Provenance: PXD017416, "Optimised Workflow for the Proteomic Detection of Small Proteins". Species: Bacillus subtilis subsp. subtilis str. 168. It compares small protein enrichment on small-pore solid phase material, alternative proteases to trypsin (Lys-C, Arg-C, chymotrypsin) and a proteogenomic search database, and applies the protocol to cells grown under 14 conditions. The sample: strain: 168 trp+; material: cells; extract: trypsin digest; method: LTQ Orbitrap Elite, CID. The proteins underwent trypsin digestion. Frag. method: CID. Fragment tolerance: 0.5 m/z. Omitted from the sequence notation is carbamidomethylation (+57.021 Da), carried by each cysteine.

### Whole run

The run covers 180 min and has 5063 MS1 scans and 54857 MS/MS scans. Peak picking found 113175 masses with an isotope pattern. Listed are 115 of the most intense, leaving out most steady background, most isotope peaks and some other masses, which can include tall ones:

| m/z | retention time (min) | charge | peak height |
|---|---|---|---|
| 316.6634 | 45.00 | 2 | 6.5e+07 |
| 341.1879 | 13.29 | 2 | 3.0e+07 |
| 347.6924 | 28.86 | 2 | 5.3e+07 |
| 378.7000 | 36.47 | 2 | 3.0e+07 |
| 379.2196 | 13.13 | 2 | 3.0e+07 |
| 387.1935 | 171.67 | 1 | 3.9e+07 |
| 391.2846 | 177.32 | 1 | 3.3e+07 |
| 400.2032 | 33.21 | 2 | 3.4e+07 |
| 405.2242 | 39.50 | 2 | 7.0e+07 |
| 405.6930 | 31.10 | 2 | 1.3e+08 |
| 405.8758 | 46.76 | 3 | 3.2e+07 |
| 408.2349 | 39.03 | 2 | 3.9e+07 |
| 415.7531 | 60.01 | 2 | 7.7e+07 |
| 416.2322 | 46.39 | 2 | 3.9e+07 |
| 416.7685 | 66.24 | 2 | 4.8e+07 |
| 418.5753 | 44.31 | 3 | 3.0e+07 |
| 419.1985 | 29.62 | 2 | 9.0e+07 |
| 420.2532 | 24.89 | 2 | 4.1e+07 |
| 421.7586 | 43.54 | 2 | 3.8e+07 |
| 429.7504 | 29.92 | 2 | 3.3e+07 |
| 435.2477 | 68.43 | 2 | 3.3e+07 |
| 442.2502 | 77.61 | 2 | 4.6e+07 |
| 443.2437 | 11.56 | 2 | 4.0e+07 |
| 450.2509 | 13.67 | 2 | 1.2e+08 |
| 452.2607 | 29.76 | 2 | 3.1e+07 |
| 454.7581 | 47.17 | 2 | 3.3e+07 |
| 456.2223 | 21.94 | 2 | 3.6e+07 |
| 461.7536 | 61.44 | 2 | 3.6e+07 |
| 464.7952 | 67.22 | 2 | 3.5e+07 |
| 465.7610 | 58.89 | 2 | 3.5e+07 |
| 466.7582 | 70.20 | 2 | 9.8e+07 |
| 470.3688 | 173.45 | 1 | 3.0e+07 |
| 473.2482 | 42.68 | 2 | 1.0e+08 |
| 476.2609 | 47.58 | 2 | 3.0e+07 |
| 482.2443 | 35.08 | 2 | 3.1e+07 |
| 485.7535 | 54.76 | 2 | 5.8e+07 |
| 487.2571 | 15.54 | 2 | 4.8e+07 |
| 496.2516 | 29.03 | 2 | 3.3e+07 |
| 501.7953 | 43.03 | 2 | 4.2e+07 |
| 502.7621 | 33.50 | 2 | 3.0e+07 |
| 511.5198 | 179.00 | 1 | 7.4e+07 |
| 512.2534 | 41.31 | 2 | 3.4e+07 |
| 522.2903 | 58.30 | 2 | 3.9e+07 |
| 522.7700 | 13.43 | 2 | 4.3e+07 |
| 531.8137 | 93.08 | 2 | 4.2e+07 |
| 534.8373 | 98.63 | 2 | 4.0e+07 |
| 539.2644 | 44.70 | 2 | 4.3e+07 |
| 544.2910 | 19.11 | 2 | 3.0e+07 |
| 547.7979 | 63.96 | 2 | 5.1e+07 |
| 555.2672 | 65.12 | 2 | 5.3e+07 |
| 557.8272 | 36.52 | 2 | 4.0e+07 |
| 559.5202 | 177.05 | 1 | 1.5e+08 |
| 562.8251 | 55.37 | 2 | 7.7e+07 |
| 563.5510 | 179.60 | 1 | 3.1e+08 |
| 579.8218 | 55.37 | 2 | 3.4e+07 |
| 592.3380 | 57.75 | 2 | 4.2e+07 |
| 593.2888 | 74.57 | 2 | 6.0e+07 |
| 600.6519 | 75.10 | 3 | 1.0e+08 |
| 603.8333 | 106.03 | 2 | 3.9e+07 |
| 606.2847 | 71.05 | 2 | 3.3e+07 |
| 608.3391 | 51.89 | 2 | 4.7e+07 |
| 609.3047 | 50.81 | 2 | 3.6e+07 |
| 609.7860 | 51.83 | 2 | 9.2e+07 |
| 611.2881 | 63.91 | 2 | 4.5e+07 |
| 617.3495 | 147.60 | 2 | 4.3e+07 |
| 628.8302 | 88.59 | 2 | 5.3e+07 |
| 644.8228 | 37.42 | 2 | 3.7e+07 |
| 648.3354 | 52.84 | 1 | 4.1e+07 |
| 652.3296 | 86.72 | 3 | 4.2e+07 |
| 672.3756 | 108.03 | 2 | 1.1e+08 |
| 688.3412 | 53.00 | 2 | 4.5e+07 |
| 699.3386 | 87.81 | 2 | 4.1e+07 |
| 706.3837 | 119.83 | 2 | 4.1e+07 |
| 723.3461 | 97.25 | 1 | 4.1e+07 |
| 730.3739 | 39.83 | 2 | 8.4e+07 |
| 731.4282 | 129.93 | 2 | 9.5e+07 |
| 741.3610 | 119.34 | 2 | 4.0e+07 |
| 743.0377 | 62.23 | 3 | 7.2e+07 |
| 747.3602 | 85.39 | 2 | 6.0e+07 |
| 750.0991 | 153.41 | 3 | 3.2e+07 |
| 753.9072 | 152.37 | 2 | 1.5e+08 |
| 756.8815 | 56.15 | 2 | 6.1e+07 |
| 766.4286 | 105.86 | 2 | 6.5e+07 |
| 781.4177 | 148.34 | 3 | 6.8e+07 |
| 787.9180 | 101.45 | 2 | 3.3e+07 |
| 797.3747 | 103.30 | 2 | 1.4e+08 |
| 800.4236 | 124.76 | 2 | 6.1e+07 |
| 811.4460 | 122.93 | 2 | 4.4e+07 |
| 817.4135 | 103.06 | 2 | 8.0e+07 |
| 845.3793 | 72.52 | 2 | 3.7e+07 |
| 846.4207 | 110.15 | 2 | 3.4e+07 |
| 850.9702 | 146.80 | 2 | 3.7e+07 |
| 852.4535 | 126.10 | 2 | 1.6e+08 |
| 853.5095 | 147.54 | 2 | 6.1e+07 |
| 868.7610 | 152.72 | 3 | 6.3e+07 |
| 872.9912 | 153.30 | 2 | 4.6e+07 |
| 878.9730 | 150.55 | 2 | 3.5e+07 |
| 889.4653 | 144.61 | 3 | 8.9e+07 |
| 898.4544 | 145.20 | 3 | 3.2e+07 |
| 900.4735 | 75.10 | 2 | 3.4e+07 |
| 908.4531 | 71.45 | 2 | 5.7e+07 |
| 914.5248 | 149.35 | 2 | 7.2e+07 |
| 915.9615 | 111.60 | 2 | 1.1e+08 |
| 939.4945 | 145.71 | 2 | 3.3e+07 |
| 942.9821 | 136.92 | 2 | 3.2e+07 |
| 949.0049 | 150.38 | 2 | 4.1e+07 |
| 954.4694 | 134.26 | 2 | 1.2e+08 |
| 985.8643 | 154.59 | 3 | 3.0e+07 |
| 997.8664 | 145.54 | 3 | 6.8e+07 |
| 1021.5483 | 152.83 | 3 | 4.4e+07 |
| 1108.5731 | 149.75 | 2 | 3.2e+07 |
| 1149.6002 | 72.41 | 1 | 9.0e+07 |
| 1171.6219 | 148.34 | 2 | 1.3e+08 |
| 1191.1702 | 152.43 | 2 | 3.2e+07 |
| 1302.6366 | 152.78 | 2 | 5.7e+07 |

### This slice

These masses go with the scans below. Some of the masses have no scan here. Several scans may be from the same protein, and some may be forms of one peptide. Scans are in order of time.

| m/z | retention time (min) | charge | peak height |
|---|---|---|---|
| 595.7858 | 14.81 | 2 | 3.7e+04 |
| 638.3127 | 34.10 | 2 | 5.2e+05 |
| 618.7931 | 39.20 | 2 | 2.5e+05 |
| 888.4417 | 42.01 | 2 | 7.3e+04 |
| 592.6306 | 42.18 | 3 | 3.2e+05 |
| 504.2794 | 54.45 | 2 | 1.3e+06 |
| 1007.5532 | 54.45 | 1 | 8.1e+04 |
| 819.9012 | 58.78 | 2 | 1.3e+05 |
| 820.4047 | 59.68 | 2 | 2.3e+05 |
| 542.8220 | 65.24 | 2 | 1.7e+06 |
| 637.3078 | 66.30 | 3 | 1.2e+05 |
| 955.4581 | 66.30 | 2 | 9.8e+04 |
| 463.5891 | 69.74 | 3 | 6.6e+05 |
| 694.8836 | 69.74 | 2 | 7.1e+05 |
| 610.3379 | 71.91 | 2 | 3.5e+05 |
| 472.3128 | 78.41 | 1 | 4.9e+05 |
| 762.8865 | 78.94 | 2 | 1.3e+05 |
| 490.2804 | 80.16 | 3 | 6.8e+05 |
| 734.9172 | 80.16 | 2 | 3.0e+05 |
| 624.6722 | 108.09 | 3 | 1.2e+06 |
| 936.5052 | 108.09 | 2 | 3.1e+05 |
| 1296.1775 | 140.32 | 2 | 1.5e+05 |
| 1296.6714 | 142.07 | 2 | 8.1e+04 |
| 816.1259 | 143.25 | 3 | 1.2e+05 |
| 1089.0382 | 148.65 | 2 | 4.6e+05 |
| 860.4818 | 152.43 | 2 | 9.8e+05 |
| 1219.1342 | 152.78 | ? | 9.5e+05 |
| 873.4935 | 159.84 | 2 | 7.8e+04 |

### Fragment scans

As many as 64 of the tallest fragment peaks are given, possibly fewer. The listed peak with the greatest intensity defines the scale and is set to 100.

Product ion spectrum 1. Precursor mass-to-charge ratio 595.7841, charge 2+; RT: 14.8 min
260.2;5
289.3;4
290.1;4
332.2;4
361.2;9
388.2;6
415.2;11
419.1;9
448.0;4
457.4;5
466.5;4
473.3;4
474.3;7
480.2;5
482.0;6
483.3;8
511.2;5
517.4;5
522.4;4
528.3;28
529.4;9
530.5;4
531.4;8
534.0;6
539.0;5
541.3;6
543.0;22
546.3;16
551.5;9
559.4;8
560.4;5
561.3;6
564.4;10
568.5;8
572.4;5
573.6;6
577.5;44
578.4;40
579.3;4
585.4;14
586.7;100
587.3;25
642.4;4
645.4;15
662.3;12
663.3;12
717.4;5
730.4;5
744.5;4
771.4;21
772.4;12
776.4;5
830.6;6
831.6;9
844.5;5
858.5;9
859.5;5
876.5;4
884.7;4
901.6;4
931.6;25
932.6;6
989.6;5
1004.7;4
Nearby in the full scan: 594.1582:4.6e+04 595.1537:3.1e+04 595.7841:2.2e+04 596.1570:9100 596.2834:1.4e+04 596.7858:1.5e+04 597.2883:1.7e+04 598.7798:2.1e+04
ID: VCSNQQIADR, very strong, 99%
Ions assigned: 260.2 b2; 290.1 y2; 361.2 y3; 474.3 y4; 546.3 y9(2+); 585.4 y5-17; 586.7 precursor-18(2+); 717.4 b6; 730.4 y6; 844.5 y7; 901.6 b8; 931.6 y8; 932.6 y8 isotope

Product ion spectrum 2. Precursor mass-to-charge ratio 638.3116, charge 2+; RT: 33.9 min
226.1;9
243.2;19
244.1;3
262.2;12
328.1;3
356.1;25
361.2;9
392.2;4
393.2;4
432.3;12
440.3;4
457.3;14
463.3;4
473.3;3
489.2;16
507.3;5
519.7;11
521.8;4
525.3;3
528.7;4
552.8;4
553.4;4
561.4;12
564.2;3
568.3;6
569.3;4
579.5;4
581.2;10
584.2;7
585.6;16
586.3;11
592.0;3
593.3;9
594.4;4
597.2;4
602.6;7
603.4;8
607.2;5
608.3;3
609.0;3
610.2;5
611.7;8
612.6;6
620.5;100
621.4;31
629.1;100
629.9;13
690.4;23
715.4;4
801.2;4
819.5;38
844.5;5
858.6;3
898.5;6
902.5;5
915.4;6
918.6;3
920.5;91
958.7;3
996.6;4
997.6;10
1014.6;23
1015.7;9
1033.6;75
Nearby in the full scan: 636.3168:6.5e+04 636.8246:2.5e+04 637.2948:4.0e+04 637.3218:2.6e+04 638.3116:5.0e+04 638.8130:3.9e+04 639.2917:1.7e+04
ID: NQLTEEEAVSR, very strong, 99%
Ions assigned: 226.1 b2-17; 243.2 b2; 262.2 y2; 356.1 b3; 361.2 y3; 432.3 y4; 440.3 b4-17; 457.3 b4; 561.4 y5; 568.3 b5-18; 581.2 y10(2+); 586.3 b5; 629.1 precursor-18(2+); 690.4 y6; 715.4 b6; 819.5 y7; 844.5 b7; 902.5 y8-18; 915.4 b8; 920.5 y8; 997.6 b9-17; 1014.6 b9; 1015.7 b9 isotope; 1033.6 y9

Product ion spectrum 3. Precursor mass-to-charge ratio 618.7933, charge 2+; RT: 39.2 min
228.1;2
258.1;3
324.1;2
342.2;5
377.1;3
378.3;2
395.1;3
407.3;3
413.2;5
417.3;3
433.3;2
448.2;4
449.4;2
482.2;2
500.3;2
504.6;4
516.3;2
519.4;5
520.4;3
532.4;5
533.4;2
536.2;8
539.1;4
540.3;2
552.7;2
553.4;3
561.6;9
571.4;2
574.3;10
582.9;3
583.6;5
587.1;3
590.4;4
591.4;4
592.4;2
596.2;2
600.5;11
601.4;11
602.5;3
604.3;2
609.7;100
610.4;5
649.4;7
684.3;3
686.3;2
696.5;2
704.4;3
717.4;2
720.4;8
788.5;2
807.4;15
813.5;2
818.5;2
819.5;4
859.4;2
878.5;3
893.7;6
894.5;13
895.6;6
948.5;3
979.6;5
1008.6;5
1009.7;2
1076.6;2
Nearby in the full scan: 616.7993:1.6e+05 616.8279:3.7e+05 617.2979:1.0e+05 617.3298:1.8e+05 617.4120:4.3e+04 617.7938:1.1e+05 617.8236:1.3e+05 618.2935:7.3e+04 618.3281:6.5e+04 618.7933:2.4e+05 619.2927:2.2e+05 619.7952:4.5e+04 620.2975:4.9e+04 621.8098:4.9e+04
ID: QETASALEMEK, very strong, 99%
Ions assigned: 258.1 b2; 342.2 b3-17; 407.3 y3; 413.2 b4-17; 500.3 b5-17; 536.2 y4; 609.7 precursor-18(2+); 649.4 y5; 684.3 b7-17; 720.4 y6; 807.4 y7; 878.5 y8; 979.6 y9

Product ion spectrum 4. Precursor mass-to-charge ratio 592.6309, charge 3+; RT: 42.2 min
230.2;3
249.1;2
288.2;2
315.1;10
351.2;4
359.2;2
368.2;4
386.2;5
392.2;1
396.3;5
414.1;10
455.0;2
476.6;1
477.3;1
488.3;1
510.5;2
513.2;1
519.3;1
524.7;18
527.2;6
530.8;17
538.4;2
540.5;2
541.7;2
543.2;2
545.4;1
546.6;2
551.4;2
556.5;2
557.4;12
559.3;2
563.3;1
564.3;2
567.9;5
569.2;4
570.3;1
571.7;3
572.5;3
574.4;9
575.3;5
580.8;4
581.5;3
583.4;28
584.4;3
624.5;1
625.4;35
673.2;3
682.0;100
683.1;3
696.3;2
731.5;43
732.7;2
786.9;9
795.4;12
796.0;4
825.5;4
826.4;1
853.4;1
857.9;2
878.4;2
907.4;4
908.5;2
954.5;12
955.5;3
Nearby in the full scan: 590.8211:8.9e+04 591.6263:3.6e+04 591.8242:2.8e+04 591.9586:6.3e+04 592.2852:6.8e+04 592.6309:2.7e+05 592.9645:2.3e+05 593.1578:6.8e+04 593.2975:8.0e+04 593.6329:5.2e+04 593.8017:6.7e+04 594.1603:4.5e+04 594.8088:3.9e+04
ID: ADQVIDNSGTLEETKR, strong, 90%
Ions assigned: 315.1 b3; 414.1 b4; 524.7 y14-18(3+); 527.2 b5; 530.8 y14(3+); 567.9 y10(2+); 625.4 y11(2+); 682.0 y12(2+); 731.5 y13(2+); 795.4 y14(2+)

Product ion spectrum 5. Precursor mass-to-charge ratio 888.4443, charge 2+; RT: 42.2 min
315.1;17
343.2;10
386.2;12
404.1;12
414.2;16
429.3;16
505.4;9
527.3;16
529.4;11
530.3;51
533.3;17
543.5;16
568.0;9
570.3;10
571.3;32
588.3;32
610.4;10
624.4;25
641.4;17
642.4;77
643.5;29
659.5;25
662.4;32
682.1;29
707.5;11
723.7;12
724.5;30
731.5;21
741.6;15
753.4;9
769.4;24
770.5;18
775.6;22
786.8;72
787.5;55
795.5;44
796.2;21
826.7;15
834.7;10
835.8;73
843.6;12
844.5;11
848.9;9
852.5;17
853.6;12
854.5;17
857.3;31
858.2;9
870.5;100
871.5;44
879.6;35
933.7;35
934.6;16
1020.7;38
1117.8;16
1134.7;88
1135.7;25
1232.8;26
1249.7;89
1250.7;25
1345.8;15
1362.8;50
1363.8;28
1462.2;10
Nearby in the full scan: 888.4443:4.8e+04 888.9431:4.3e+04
Same neutral mass as scan 4, in a different charge state and at about the same time. Shared peaks include that scan's b3, b4, b5, y10(2+), y12(2+), y13(2+) and y14(2+).
ID: ADQVIDNSGTLEETKR, very strong, 99%
Ions assigned: 315.1 b3; 414.2 b4; 527.3 b5; 533.3 y4; 568.0 y10(2+); 624.4 b6-18; 642.4 b6; 643.5 b6 isotope; 662.4 y5; 682.1 y12(2+); 731.5 y13(2+); 775.6 y6; 795.5 y14(2+); 843.6 b8; 879.6 precursor-18(2+); 933.7 y8; 934.6 y8 isotope; 1020.7 y9; 1134.7 y10; 1135.7 y10 isotope; 1249.7 y11; 1250.7 y11 isotope; 1362.8 y12; 1363.8 y12 isotope

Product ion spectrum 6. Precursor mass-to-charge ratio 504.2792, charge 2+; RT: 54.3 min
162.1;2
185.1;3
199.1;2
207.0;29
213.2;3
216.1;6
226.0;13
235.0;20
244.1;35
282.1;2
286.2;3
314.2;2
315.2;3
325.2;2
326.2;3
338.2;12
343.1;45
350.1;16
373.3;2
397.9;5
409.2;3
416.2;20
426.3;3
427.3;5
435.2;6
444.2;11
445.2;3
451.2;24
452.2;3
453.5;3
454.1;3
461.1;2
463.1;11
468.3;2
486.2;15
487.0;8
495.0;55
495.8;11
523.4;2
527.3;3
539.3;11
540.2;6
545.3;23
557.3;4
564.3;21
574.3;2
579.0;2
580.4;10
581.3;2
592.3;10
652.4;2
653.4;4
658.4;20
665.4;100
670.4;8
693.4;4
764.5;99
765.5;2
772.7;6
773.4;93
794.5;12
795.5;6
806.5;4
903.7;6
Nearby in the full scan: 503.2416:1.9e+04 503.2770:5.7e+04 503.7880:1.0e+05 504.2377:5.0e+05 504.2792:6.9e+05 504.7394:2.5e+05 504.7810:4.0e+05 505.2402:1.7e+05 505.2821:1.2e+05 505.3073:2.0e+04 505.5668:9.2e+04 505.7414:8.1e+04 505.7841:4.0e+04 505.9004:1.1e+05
ID: NEVTIIYR, very strong, 99%
Ions assigned: 216.1 a2; 226.0 b2-18; 244.1 b2; 315.2 a3; 325.2 b3-18; 326.2 b3-17; 338.2 y2; 343.1 b3; 416.2 a4; 426.3 b4-18; 444.2 b4; 445.2 b4 isotope; 451.2 y3; 452.2 y3 isotope; 495.0 precursor-18(2+); 539.3 b5-18; 557.3 b5; 564.3 y4; 652.4 b6-18; 653.4 b6-17; 665.4 y5; 670.4 b6; 764.5 y6; 765.5 y6 isotope

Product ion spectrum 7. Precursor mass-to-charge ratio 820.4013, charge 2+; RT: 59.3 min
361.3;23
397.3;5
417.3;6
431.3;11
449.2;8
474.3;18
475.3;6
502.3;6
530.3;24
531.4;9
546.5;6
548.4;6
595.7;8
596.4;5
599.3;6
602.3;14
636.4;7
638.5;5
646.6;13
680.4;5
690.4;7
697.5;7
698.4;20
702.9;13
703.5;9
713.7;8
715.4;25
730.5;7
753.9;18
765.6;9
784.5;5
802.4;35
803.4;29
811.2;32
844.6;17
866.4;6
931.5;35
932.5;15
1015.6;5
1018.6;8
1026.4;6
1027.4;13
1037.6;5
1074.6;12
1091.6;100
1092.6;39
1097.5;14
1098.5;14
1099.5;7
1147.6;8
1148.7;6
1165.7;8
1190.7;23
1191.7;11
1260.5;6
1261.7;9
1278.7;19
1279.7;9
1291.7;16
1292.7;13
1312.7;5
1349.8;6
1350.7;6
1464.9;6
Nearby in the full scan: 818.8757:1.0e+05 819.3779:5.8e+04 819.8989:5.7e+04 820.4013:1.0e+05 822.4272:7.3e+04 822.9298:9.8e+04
ID: AYLTVCSNQQIADR with an M+1 precursor, very strong, 99%
Ions assigned: 361.3 y3; 431.3 b4-18; 449.2 b4; 474.3 y4; 475.3 y4 isotope; 530.3 b5-18; 531.4 b5-18 isotope; 546.5 y9(2+); 548.4 b5; 602.3 y5; 646.6 y11(2+); 680.4 a6; 690.4 b6-18; 702.9 y12(2+); 730.5 y6; 784.5 y13(2+); 811.2 precursor-18(2+); 844.6 y7; 931.5 y8; 932.5 y8 isotope; 1037.6 b9; 1091.6 y9; 1092.6 y9 isotope; 1147.6 b10-18; 1165.7 b10; 1190.7 y10; 1191.7 y10 isotope; 1260.5 b11-18; 1261.7 b11-17; 1278.7 b11; 1279.7 b11 isotope; 1291.7 y11; 1292.7 y11 isotope; 1349.8 b12; 1350.7 b12 isotope; 1464.9 b13

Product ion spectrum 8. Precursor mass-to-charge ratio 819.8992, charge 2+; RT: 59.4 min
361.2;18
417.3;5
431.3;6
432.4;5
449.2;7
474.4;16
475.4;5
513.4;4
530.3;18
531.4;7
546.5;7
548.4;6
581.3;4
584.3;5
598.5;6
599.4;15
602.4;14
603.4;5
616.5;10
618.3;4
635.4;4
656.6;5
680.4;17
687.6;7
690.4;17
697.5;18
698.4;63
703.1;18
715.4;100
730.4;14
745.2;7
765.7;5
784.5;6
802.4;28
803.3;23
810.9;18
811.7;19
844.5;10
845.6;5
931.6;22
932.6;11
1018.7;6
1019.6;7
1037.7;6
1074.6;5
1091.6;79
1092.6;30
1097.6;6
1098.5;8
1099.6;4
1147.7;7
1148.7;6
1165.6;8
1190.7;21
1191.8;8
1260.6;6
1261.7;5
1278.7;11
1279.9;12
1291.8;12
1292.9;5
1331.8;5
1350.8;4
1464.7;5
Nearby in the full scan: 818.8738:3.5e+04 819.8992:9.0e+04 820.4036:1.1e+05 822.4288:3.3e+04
Against scan 1, this peptide measures about 448.23 Da heavier. Shared peaks include scan 1's y3, y4, y6, y7, y8 and y9(2+). Shifted by that mass: that scan's b6 to 1165.6 (b10 here).
ID: AYLTVCSNQQIADR, very strong, 99%
Ions assigned: 361.2 y3; 431.3 b4-18; 449.2 b4; 474.4 y4; 475.4 y4 isotope; 530.3 b5-18; 546.5 y9(2+); 548.4 b5; 602.4 y5; 603.4 y5 isotope; 680.4 a6; 690.4 b6-18; 703.1 y12(2+); 730.4 y6; 784.5 y13(2+); 810.9 precursor-18(2+); 844.5 y7; 845.6 y7 isotope; 931.6 y8; 932.6 y8 isotope; 1019.6 b9-18; 1037.7 b9; 1074.6 y9-17; 1091.6 y9; 1092.6 y9 isotope; 1147.7 b10-18; 1165.6 b10; 1190.7 y10; 1191.8 y10 isotope; 1260.6 b11-18; 1278.7 b11; 1291.8 y11; 1292.9 y11 isotope; 1331.8 b12-18; 1464.7 b13

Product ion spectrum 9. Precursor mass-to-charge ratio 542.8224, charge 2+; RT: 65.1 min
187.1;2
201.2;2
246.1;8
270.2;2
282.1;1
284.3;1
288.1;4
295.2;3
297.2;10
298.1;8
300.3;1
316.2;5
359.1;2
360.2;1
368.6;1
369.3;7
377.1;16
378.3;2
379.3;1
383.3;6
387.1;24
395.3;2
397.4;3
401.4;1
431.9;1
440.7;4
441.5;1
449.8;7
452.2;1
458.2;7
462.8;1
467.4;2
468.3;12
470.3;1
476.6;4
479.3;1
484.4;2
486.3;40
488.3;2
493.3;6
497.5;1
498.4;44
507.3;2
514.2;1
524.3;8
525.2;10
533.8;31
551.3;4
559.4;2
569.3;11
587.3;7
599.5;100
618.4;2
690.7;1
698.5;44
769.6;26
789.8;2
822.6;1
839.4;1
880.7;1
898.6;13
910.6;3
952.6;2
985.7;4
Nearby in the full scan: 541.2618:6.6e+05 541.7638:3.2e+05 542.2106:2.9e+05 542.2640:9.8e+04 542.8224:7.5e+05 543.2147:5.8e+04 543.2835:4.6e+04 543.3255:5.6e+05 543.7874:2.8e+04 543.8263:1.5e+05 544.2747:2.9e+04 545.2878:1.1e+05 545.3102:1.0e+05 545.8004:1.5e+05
ID: VSEAVTPLLR, very strong, 99%
Ions assigned: 270.2 y2-18; 316.2 b3; 369.3 b4-18; 383.3 y3-18; 387.1 b4; 449.8 y8(2+); 468.3 b5-18; 486.3 b5; 493.3 y9(2+); 498.4 y4; 533.8 precursor-18(2+); 569.3 b6-18; 587.3 b6; 599.5 y5; 698.5 y6; 769.6 y7; 898.6 y8; 910.6 b9; 985.7 y9

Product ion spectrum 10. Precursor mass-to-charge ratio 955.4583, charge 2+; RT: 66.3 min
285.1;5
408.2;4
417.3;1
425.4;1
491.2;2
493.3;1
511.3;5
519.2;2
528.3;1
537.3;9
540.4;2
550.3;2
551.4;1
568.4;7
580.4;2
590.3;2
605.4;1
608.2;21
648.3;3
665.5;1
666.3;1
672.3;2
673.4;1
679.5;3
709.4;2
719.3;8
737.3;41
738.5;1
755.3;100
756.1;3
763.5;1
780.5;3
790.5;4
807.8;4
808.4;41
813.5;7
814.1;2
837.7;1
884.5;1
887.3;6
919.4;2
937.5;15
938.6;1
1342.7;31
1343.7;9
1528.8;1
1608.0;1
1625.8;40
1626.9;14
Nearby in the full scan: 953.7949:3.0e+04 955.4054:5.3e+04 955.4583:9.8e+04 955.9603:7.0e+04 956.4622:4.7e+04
ID: HFPSVPYEYANSTGAAAK, very strong, 99%
Ions assigned: 285.1 b2; 417.3 y5; 540.4 a5; 550.3 b5-18; 551.4 b5-18 isotope; 568.4 b5; 605.4 y7; 648.3 b6-17; 719.3 y8; 756.1 y15-18(2+); 790.5 y9; 813.5 y16(2+); 887.3 y17(2+); 1342.7 y13; 1343.7 y13 isotope; 1625.8 y16; 1626.9 y16 isotope

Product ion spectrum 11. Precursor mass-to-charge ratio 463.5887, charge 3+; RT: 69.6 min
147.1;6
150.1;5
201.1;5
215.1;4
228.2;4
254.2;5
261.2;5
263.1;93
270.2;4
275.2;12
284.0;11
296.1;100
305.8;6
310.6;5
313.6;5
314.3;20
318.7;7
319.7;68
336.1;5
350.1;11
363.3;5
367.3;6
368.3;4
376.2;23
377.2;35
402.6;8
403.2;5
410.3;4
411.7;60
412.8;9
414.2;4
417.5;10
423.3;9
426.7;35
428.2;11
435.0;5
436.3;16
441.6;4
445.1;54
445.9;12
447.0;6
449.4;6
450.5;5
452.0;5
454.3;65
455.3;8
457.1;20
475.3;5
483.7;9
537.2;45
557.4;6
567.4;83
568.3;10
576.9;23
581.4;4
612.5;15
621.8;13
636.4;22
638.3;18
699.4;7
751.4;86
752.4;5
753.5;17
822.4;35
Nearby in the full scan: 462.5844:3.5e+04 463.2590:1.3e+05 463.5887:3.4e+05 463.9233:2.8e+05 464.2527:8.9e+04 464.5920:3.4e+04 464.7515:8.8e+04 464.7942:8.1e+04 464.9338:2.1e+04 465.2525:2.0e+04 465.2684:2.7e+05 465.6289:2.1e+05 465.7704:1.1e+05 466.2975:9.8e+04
ID: RPISIADVNFEK, very strong, 99%
Ions assigned: 147.1 y1; 254.2 b2; 319.7 b6(2+); 367.3 b3; 376.2 y6(2+); 377.2 b7(2+); 411.7 y7(2+); 423.3 y3; 426.7 b8(2+); 436.3 b4-18; 454.3 b4; 455.3 b4 isotope; 483.7 b9(2+); 537.2 y4; 557.4 b10(2+); 567.4 b5; 621.8 b11(2+); 636.4 y5; 638.3 b6; 751.4 y6; 752.4 y6 isotope; 753.5 b7; 822.4 y7

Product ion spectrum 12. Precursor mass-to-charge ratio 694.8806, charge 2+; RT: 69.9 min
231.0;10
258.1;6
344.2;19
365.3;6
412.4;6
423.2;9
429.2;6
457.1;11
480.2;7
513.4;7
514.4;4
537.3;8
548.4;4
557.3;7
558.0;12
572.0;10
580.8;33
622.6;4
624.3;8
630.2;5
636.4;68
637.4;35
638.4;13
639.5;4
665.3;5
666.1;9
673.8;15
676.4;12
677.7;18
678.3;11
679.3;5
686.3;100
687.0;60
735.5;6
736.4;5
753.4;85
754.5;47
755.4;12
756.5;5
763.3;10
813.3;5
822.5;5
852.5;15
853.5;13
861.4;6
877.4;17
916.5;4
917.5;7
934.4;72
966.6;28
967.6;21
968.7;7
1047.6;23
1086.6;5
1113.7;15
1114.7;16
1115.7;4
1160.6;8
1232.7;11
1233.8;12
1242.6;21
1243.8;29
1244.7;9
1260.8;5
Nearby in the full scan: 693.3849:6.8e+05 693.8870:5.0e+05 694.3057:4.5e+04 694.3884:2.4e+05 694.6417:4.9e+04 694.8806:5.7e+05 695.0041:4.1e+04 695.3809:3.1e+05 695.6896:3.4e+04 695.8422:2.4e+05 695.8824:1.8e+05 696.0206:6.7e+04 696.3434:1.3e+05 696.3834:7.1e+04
The same neutral mass as scan 11, in a different charge state and at about the same time. Recurring here: scan 11's b7, b10(2+), y3, y4, y5 and y7.
ID: RPISIADVNFEK, very strong, 99%
Ions assigned: 258.1 y2-18; 423.2 y3; 537.3 y4; 557.3 b10(2+); 636.4 y5; 637.4 y5 isotope; 686.3 precursor-18(2+); 735.5 b7-18; 753.4 b7; 754.5 b7 isotope; 822.5 y7; 852.5 b8; 917.5 y8-18; 966.6 b9; 967.6 b9 isotope; 1113.7 b10; 1232.7 y11; 1242.6 b11

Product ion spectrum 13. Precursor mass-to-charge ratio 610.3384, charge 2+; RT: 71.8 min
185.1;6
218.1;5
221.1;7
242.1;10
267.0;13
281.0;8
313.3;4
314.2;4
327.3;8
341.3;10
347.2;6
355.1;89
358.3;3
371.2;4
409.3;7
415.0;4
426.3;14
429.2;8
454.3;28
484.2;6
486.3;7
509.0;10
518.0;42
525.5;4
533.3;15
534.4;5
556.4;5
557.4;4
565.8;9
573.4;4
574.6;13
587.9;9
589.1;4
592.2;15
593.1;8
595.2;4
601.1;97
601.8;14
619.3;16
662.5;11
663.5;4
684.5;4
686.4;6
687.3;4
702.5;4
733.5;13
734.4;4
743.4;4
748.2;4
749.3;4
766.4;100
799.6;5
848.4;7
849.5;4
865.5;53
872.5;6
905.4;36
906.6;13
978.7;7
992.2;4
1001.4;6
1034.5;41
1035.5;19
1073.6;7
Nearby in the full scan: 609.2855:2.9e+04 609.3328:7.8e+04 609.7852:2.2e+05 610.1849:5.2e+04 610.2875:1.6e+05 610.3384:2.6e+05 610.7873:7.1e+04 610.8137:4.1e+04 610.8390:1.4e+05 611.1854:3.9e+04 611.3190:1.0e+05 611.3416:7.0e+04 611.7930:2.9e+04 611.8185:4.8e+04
ID: LGALVFTNEQK, very strong, 99%
Ions assigned: 242.1 b3; 327.3 a4; 355.1 b4; 426.3 a5; 454.3 b5; 518.0 y4; 525.5 y9(2+); 573.4 a6; 601.1 precursor-18(2+); 619.3 y5; 684.5 b7-18; 702.5 b7; 748.2 y6-18; 766.4 y6; 799.6 b8-17; 848.4 y7-17; 849.5 y7-17 isotope; 865.5 y7; 978.7 y8; 1073.6 b10

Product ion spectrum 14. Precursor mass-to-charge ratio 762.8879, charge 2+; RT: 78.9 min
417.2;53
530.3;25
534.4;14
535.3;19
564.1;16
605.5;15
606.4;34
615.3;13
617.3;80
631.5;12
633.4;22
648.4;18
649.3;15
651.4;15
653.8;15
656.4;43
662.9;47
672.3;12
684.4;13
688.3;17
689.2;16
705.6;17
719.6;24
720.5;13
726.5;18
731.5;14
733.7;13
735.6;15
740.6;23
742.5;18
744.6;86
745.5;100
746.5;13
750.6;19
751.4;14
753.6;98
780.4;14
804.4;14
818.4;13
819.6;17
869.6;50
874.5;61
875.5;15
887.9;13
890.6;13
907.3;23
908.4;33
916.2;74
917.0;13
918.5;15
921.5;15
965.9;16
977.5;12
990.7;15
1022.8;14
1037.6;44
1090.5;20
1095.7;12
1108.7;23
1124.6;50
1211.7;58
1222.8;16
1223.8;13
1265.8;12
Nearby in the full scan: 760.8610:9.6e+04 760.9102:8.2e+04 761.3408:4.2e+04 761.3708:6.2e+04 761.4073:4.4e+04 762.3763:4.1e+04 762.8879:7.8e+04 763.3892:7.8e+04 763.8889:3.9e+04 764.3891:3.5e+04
ID: SLISSYEQSLNQR, very strong, 99%
Ions assigned: 417.2 y3; 530.3 y4; 606.4 y10(2+); 617.3 y5; 633.4 b6-18; 651.4 b6; 662.9 y11(2+); 719.6 y12(2+); 745.5 y6; 746.5 y6 isotope; 753.6 precursor-18(2+); 780.4 b7; 874.5 y7; 875.5 y7 isotope; 890.6 b8-18; 908.4 b8; 977.5 b9-18; 1037.6 y8; 1090.5 b10-18; 1108.7 b10; 1124.6 y9; 1211.7 y10; 1222.8 b11; 1223.8 b11 isotope

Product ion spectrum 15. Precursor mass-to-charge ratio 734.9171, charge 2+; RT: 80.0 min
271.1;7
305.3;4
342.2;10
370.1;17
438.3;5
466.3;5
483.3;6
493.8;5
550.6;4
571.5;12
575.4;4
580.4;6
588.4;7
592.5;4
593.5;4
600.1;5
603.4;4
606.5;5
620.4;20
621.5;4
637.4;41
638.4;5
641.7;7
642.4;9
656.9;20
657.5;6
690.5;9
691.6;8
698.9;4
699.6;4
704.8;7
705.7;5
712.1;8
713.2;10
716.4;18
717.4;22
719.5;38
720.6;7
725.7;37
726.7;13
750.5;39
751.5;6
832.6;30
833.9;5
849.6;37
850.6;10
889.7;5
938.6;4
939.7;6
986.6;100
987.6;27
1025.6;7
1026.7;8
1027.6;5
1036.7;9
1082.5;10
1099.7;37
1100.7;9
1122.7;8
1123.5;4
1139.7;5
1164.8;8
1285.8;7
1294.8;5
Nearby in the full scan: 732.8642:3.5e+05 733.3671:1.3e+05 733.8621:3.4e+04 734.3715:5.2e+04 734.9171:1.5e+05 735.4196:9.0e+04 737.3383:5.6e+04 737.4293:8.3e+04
ID: GVNVIHVLGFQSAK, very strong, 99%
Ions assigned: 271.1 b3; 305.3 y3; 342.2 a4; 370.1 b4; 466.3 b5-17; 483.3 b5; 493.8 y9(2+); 580.4 y5; 592.5 a6; 603.4 b6-17; 620.4 b6; 621.5 b6 isotope; 637.4 y6; 638.4 y6 isotope; 656.9 y12(2+); 719.5 b7; 720.6 b7 isotope; 725.7 precursor-18(2+); 750.5 y7; 751.5 y7 isotope; 832.6 b8; 849.6 y8; 850.6 y8 isotope; 889.7 b9; 986.6 y9; 987.6 y9 isotope; 1036.7 b10; 1099.7 y10; 1100.7 y10 isotope; 1164.8 b11

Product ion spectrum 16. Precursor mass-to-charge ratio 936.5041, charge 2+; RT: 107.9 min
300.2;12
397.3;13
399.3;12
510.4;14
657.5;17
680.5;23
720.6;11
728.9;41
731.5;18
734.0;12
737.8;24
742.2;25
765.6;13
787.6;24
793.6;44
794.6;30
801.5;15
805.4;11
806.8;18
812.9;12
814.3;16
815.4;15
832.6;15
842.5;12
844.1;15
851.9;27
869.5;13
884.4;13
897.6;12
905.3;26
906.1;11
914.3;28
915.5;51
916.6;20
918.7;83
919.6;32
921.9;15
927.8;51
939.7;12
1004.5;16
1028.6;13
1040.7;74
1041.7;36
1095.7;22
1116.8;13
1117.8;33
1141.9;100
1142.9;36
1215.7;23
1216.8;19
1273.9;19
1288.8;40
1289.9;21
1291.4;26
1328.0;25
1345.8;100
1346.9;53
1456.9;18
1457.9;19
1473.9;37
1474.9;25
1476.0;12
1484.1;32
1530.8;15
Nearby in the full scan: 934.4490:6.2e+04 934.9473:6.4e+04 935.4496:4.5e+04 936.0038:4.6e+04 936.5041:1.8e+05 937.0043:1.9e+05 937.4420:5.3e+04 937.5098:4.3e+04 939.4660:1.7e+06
ID: GELVQGFTTPGQFLHLK, very strong, 99%
Ions assigned: 300.2 b3; 397.3 y3; 399.3 b4; 510.4 y4; 657.5 y5; 731.5 b7; 832.6 b8; 842.5 y7; 927.8 precursor-18(2+); 939.7 y8; 1040.7 y9; 1041.7 y9 isotope; 1141.9 y10; 1142.9 y10 isotope; 1215.7 b12; 1216.8 b12 isotope; 1288.8 y11; 1289.9 y11 isotope; 1345.8 y12; 1346.9 y12 isotope; 1456.9 y13-17; 1457.9 b14-18; 1473.9 y13; 1474.9 y13 isotope

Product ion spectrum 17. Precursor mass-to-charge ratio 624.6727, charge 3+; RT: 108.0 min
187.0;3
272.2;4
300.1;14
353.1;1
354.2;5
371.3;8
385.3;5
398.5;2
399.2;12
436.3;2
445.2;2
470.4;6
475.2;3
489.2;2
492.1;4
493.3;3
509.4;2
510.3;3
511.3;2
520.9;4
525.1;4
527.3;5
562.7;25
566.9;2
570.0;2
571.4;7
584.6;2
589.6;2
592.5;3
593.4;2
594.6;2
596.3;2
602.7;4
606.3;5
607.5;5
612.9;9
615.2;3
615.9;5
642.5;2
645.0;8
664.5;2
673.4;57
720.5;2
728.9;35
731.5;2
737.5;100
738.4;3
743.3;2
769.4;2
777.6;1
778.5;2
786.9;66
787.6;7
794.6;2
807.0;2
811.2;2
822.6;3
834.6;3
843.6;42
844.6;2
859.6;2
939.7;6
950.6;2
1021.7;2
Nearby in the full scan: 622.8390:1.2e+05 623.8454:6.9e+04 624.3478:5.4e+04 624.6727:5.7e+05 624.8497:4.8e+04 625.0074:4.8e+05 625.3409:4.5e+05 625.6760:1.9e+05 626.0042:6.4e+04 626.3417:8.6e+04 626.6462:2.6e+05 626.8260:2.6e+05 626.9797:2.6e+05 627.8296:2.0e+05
Same neutral mass as scan 16, at another charge and at about the same time. Recurring here: that scan's b3, b4, b7 and y8.
ID: GELVQGFTTPGQFLHLK, very strong, 99%
Ions assigned: 187.0 b2; 272.2 a3; 300.1 b3; 399.2 b4; 470.4 y8(2+); 520.9 y9(2+); 527.3 b5; 571.4 y10(2+); 645.0 y11(2+); 673.4 y12(2+); 731.5 b7; 737.5 y13(2+); 786.9 y14(2+); 843.6 y15(2+); 939.7 y8

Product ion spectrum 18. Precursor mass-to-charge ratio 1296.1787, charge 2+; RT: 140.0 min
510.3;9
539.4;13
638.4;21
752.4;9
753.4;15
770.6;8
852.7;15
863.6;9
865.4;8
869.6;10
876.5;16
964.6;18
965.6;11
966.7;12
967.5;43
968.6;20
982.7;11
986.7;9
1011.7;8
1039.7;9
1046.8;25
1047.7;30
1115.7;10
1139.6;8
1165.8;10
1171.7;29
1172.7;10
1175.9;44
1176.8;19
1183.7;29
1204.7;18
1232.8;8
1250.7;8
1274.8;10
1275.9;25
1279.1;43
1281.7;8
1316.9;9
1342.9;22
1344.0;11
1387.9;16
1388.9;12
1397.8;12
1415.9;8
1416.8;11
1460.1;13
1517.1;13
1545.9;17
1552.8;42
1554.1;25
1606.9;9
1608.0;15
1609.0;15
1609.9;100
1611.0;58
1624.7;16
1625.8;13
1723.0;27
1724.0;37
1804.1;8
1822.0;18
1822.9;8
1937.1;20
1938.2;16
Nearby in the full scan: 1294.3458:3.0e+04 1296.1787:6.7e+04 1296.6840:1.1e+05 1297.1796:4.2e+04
ID: QQGELVDVLGPLGNGFPVNEVQPGK, strong, 90%
Ions assigned: 510.3 y5-18; 539.4 b5-17; 638.4 b6-17; 752.4 b7-18; 753.4 b7-17 or y7-18; 770.6 b7; 869.6 b8; 964.6 b9-18; 967.5 y9; 968.6 y9 isotope; 982.7 b9; 1011.7 a10; 1039.7 b10; 1139.6 y22(2+); 1171.7 y11; 1172.7 y11 isotope; 1342.9 y13; 1344.0 y13 isotope; 1552.8 y15; 1606.9 b16-18; 1608.0 b16-17; 1609.0 b16-17 isotope; 1609.9 y16; 1611.0 y16 isotope; 1723.0 y17; 1822.0 y18; 1822.9 y18 isotope; 1937.1 y19; 1938.2 y19 isotope

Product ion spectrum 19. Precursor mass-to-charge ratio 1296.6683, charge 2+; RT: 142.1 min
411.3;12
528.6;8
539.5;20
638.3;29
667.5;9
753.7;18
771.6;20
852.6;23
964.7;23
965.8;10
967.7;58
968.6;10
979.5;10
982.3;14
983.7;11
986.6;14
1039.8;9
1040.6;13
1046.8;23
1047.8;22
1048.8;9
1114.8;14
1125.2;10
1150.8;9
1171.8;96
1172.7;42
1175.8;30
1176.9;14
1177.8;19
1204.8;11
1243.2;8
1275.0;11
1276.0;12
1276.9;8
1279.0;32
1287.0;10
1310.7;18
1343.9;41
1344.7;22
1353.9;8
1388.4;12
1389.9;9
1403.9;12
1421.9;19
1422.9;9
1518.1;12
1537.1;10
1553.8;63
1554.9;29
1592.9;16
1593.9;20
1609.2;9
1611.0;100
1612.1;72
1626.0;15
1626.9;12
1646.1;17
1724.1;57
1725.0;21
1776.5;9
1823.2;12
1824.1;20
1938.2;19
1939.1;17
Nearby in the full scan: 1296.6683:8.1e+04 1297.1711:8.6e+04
Relative to scan 18, this peptide measures about 0.98 Da heavier. Shared peaks include that scan's b10, y9 and y11.
ID: QQGELVDVLGPLGN(deam)GFPVNEVQPGK, very strong, 98%
Ions assigned: 411.3 y4-18; 528.6 y5; 539.5 b5-17; 771.6 y7; 852.6 b8-17 or y8-18; 964.7 b9-18; 965.8 b9-18 isotope; 967.7 y9; 968.6 y9 isotope; 1039.8 b10; 1114.8 y10; 1171.8 y11; 1172.7 y11 isotope; 1343.9 y13; 1403.9 b14-18; 1421.9 b14; 1422.9 b14 isotope; 1553.8 y15; 1554.9 y15 isotope; 1593.9 y16-17; 1611.0 y16; 1612.1 y16 isotope; 1626.0 b16; 1626.9 b16 isotope; 1724.1 y17; 1725.0 y17 isotope; 1823.2 y18; 1938.2 y19; 1939.1 y19 isotope

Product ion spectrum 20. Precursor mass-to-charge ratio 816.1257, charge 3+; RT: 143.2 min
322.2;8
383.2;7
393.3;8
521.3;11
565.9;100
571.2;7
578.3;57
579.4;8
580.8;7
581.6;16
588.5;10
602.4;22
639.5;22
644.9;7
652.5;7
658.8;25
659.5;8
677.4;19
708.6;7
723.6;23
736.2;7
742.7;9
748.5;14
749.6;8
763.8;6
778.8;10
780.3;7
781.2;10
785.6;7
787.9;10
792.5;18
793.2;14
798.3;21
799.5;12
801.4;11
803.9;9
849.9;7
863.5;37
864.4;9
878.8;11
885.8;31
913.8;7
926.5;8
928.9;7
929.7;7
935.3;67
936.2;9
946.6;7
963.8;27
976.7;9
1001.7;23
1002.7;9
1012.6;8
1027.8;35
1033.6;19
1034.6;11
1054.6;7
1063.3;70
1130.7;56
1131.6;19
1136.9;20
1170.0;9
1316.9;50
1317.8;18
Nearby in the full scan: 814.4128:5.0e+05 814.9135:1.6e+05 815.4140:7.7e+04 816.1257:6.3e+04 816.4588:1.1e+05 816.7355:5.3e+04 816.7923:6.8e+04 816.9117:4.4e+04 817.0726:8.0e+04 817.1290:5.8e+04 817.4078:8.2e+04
ID: IINIHPSLLPAFPGIDAVGQAFR, very strong, 99%
Ions assigned: 322.2 y2; 393.3 y3; 521.3 y4; 565.9 y11(2+); 578.3 y5; 579.4 y5 isotope; 639.5 y12(2+); 658.8 b12(2+); 677.4 y6; 723.6 y14(2+); 736.2 b14(2+); 748.5 y7; 749.6 y7 isotope; 778.8 y22(3+); 792.5 b15(2+); 863.5 y8; 864.4 y8 isotope; 885.8 b17(2+); 935.3 b18(2+); 963.8 b19(2+); 976.7 y9; 1001.7 b9; 1002.7 b9 isotope; 1027.8 b20(2+); 1033.6 y10; 1034.6 y10 isotope; 1063.3 b21(2+); 1130.7 y11; 1131.6 y11 isotope; 1136.9 b22(2+); 1316.9 b12; 1317.8 b12 isotope

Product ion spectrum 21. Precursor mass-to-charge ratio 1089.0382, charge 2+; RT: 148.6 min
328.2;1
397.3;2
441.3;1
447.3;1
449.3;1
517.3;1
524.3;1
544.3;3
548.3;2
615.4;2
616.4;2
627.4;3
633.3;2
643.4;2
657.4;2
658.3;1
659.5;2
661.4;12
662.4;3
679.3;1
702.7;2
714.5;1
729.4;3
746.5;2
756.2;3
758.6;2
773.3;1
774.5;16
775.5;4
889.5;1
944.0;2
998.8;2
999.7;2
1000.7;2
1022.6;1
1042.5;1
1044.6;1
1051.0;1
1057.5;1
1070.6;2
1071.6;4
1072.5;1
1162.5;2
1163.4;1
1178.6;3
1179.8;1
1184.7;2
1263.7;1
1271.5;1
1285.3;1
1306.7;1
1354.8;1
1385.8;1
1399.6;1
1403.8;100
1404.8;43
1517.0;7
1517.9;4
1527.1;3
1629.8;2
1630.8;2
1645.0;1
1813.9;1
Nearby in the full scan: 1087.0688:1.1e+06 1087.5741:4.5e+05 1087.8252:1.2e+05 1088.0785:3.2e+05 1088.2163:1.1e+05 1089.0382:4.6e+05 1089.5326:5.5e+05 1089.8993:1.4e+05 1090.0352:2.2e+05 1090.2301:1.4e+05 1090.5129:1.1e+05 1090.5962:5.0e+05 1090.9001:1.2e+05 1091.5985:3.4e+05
ID: AFDDVLIPGAMQELEALGCK, strong, 90%
Ions assigned: 616.4 y11-18(2+); 661.4 b6; 662.4 b6 isotope; 746.5 a7; 774.5 b7; 775.5 b7 isotope; 999.7 b10; 1178.6 y10; 1179.8 y10 isotope; 1403.8 y13; 1404.8 y13 isotope; 1517.0 y14; 1517.9 y14 isotope; 1813.9 b17

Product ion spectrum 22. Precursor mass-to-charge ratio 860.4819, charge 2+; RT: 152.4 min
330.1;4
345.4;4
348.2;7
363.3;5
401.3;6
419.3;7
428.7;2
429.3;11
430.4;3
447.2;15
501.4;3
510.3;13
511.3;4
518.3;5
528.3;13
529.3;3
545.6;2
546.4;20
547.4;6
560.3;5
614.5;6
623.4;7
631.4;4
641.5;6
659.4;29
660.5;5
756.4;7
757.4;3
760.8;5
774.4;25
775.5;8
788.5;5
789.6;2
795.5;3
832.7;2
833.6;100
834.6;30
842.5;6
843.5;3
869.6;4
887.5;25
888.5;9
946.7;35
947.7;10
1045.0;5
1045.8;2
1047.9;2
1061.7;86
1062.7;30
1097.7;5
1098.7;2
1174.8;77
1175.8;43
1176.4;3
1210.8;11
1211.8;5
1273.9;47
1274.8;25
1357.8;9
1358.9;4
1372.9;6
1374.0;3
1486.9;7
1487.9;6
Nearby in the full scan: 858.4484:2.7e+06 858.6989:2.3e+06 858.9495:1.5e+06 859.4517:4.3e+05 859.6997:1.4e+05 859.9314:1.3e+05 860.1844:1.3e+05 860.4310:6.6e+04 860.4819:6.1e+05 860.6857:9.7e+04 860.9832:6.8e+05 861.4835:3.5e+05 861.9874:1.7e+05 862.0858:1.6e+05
ID: EAFVVLDIPLLFESK, very strong, 99%
Ions assigned: 330.1 b3-18; 348.2 b3; 363.3 y3; 419.3 a4; 429.3 b4-18; 430.4 b4-18 isotope; 447.2 b4; 510.3 y4; 511.3 y4 isotope; 518.3 a5; 528.3 b5-18; 546.4 b5; 547.4 b5 isotope; 623.4 y5; 631.4 a6; 641.5 b6-18; 659.4 b6; 660.5 b6 isotope; 774.4 b7; 775.5 b7 isotope; 833.6 y7; 834.6 y7 isotope; 869.6 b8-18; 887.5 b8; 888.5 b8 isotope; 946.7 y8; 947.7 y8 isotope; 1061.7 y9; 1062.7 y9 isotope; 1097.7 b10; 1098.7 b10 isotope; 1174.8 y10; 1175.8 y10 isotope; 1210.8 b11; 1211.8 b11 isotope; 1273.9 y11; 1274.8 y11 isotope; 1357.8 b12; 1358.9 b12 isotope; 1372.9 y12; 1374.0 y12 isotope; 1486.9 b13; 1487.9 b13 isotope

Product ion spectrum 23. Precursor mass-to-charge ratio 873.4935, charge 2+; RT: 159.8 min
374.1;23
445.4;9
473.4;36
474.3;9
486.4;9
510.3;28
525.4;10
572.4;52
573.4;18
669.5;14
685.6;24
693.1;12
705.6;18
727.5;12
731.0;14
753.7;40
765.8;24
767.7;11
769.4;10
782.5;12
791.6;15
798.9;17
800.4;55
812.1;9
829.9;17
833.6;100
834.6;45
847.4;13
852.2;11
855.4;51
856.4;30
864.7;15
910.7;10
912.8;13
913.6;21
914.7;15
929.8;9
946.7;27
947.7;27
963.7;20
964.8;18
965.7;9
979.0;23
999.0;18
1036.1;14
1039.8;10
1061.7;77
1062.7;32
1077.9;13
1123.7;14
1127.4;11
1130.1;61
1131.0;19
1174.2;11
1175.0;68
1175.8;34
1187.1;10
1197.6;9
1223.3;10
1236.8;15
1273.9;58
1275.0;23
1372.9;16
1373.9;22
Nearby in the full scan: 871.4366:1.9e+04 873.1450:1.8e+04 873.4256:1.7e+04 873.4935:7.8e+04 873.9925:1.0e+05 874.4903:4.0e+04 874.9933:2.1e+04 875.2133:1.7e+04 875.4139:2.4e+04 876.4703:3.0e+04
Compared with scan 22, this peptide measures about 26.02 Da heavier. Recurring here: that scan's y4, y7, y8, y9, y10, y11 and y12. Moved by the same mass: scan 22's b3 to 374.1, b4 to 473.4, b5 to 572.4, b6 to 685.6, b7 to 800.4.
ID: (+26)-EAFVVLDIPLLFESK, strong, 90%
Ions assigned: 374.1 b3; 445.4 a4; 473.4 b4; 474.3 b4 isotope; 510.3 y4; 572.4 b5; 573.4 b5 isotope; 685.6 b6; 782.5 b7-18; 800.4 b7; 833.6 y7; 834.6 y7 isotope; 864.7 precursor-18(2+); 913.6 b8; 914.7 b8 isotope; 946.7 y8; 1061.7 y9; 1062.7 y9 isotope; 1123.7 b10; 1175.0 y10; 1175.8 y10 isotope; 1236.8 b11; 1273.9 y11; 1275.0 y11 isotope; 1372.9 y12

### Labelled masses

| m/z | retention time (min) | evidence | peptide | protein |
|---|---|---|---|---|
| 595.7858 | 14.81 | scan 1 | VCSNQQIADR | pyrK |
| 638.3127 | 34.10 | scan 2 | NQLTEEEAVSR | coaE |
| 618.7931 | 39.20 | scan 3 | QETASALEMEK | htrB |
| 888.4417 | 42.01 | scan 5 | ADQVIDNSGTLEETKR | coaE |
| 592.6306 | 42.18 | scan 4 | ADQVIDNSGTLEETKR | coaE |
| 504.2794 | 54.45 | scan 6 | NEVTIIYR | pyrK |
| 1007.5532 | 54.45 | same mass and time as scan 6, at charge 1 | NEVTIIYR | pyrK |
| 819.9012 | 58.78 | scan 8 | AYLTVCSNQQIADR | pyrK |
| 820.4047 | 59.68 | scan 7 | AYLTVCSNQQIADR with an M+1 precursor | pyrK |
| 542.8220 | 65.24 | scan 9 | VSEAVTPLLR | pyrK |
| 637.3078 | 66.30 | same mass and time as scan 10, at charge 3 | HFPSVPYEYANSTGAAAK | pheA |
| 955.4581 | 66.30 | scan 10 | HFPSVPYEYANSTGAAAK | pheA |
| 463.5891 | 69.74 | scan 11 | RPISIADVNFEK | pyrK |
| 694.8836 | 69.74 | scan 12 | RPISIADVNFEK | pyrK |
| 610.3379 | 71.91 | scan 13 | LGALVFTNEQK | coaE |
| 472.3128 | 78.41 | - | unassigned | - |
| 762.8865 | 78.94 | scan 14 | SLISSYEQSLNQR | walK |
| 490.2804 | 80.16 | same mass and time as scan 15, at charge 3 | GVNVIHVLGFQSAK | pyrK |
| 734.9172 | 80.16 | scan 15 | GVNVIHVLGFQSAK | pyrK |
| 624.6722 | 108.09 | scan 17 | GELVQGFTTPGQFLHLK | pyrK |
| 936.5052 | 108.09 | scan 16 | GELVQGFTTPGQFLHLK | pyrK |
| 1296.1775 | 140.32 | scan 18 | QQGELVDVLGPLGNGFPVNEVQPGK | pyrK |
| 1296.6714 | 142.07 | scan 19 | QQGELVDVLGPLGN(deam)GFPVNEVQPGK | pyrK |
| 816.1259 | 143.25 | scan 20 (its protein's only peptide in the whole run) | IINIHPSLLPAFPGIDAVGQAFR | purN (rests on one peptide) |
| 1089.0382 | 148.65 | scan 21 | AFDDVLIPGAMQELEALGCK | pheA |
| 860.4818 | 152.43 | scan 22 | EAFVVLDIPLLFESK | coaE |
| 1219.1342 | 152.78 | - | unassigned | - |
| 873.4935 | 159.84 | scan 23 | (+26)-EAFVVLDIPLLFESK | coaE |

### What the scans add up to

- Scans 1, 6, 7, 8, 9, 11, 12, 15, 16, 17, 18 and 19: 8 peptides of Dihydroorotate dehydrogenase B (NAD(+)), electron transfer subunit (pyrK, P25983). These scans cover residues 4-17, 25-71, 84-108 and 133-146 of its 256 residues.
- Scans 2, 4, 5, 13, 22 and 23: 4 peptides of Dephospho-CoA kinase (coaE, O34932). These scans cover residues 70-80, 108-122, 148-158 and 172-187 of its 197 residues.
- Scans 10 and 21: 2 peptides of Prephenate dehydratase (pheA, P21203). These scans cover residues 120-137 and 254-273 of its 285 residues.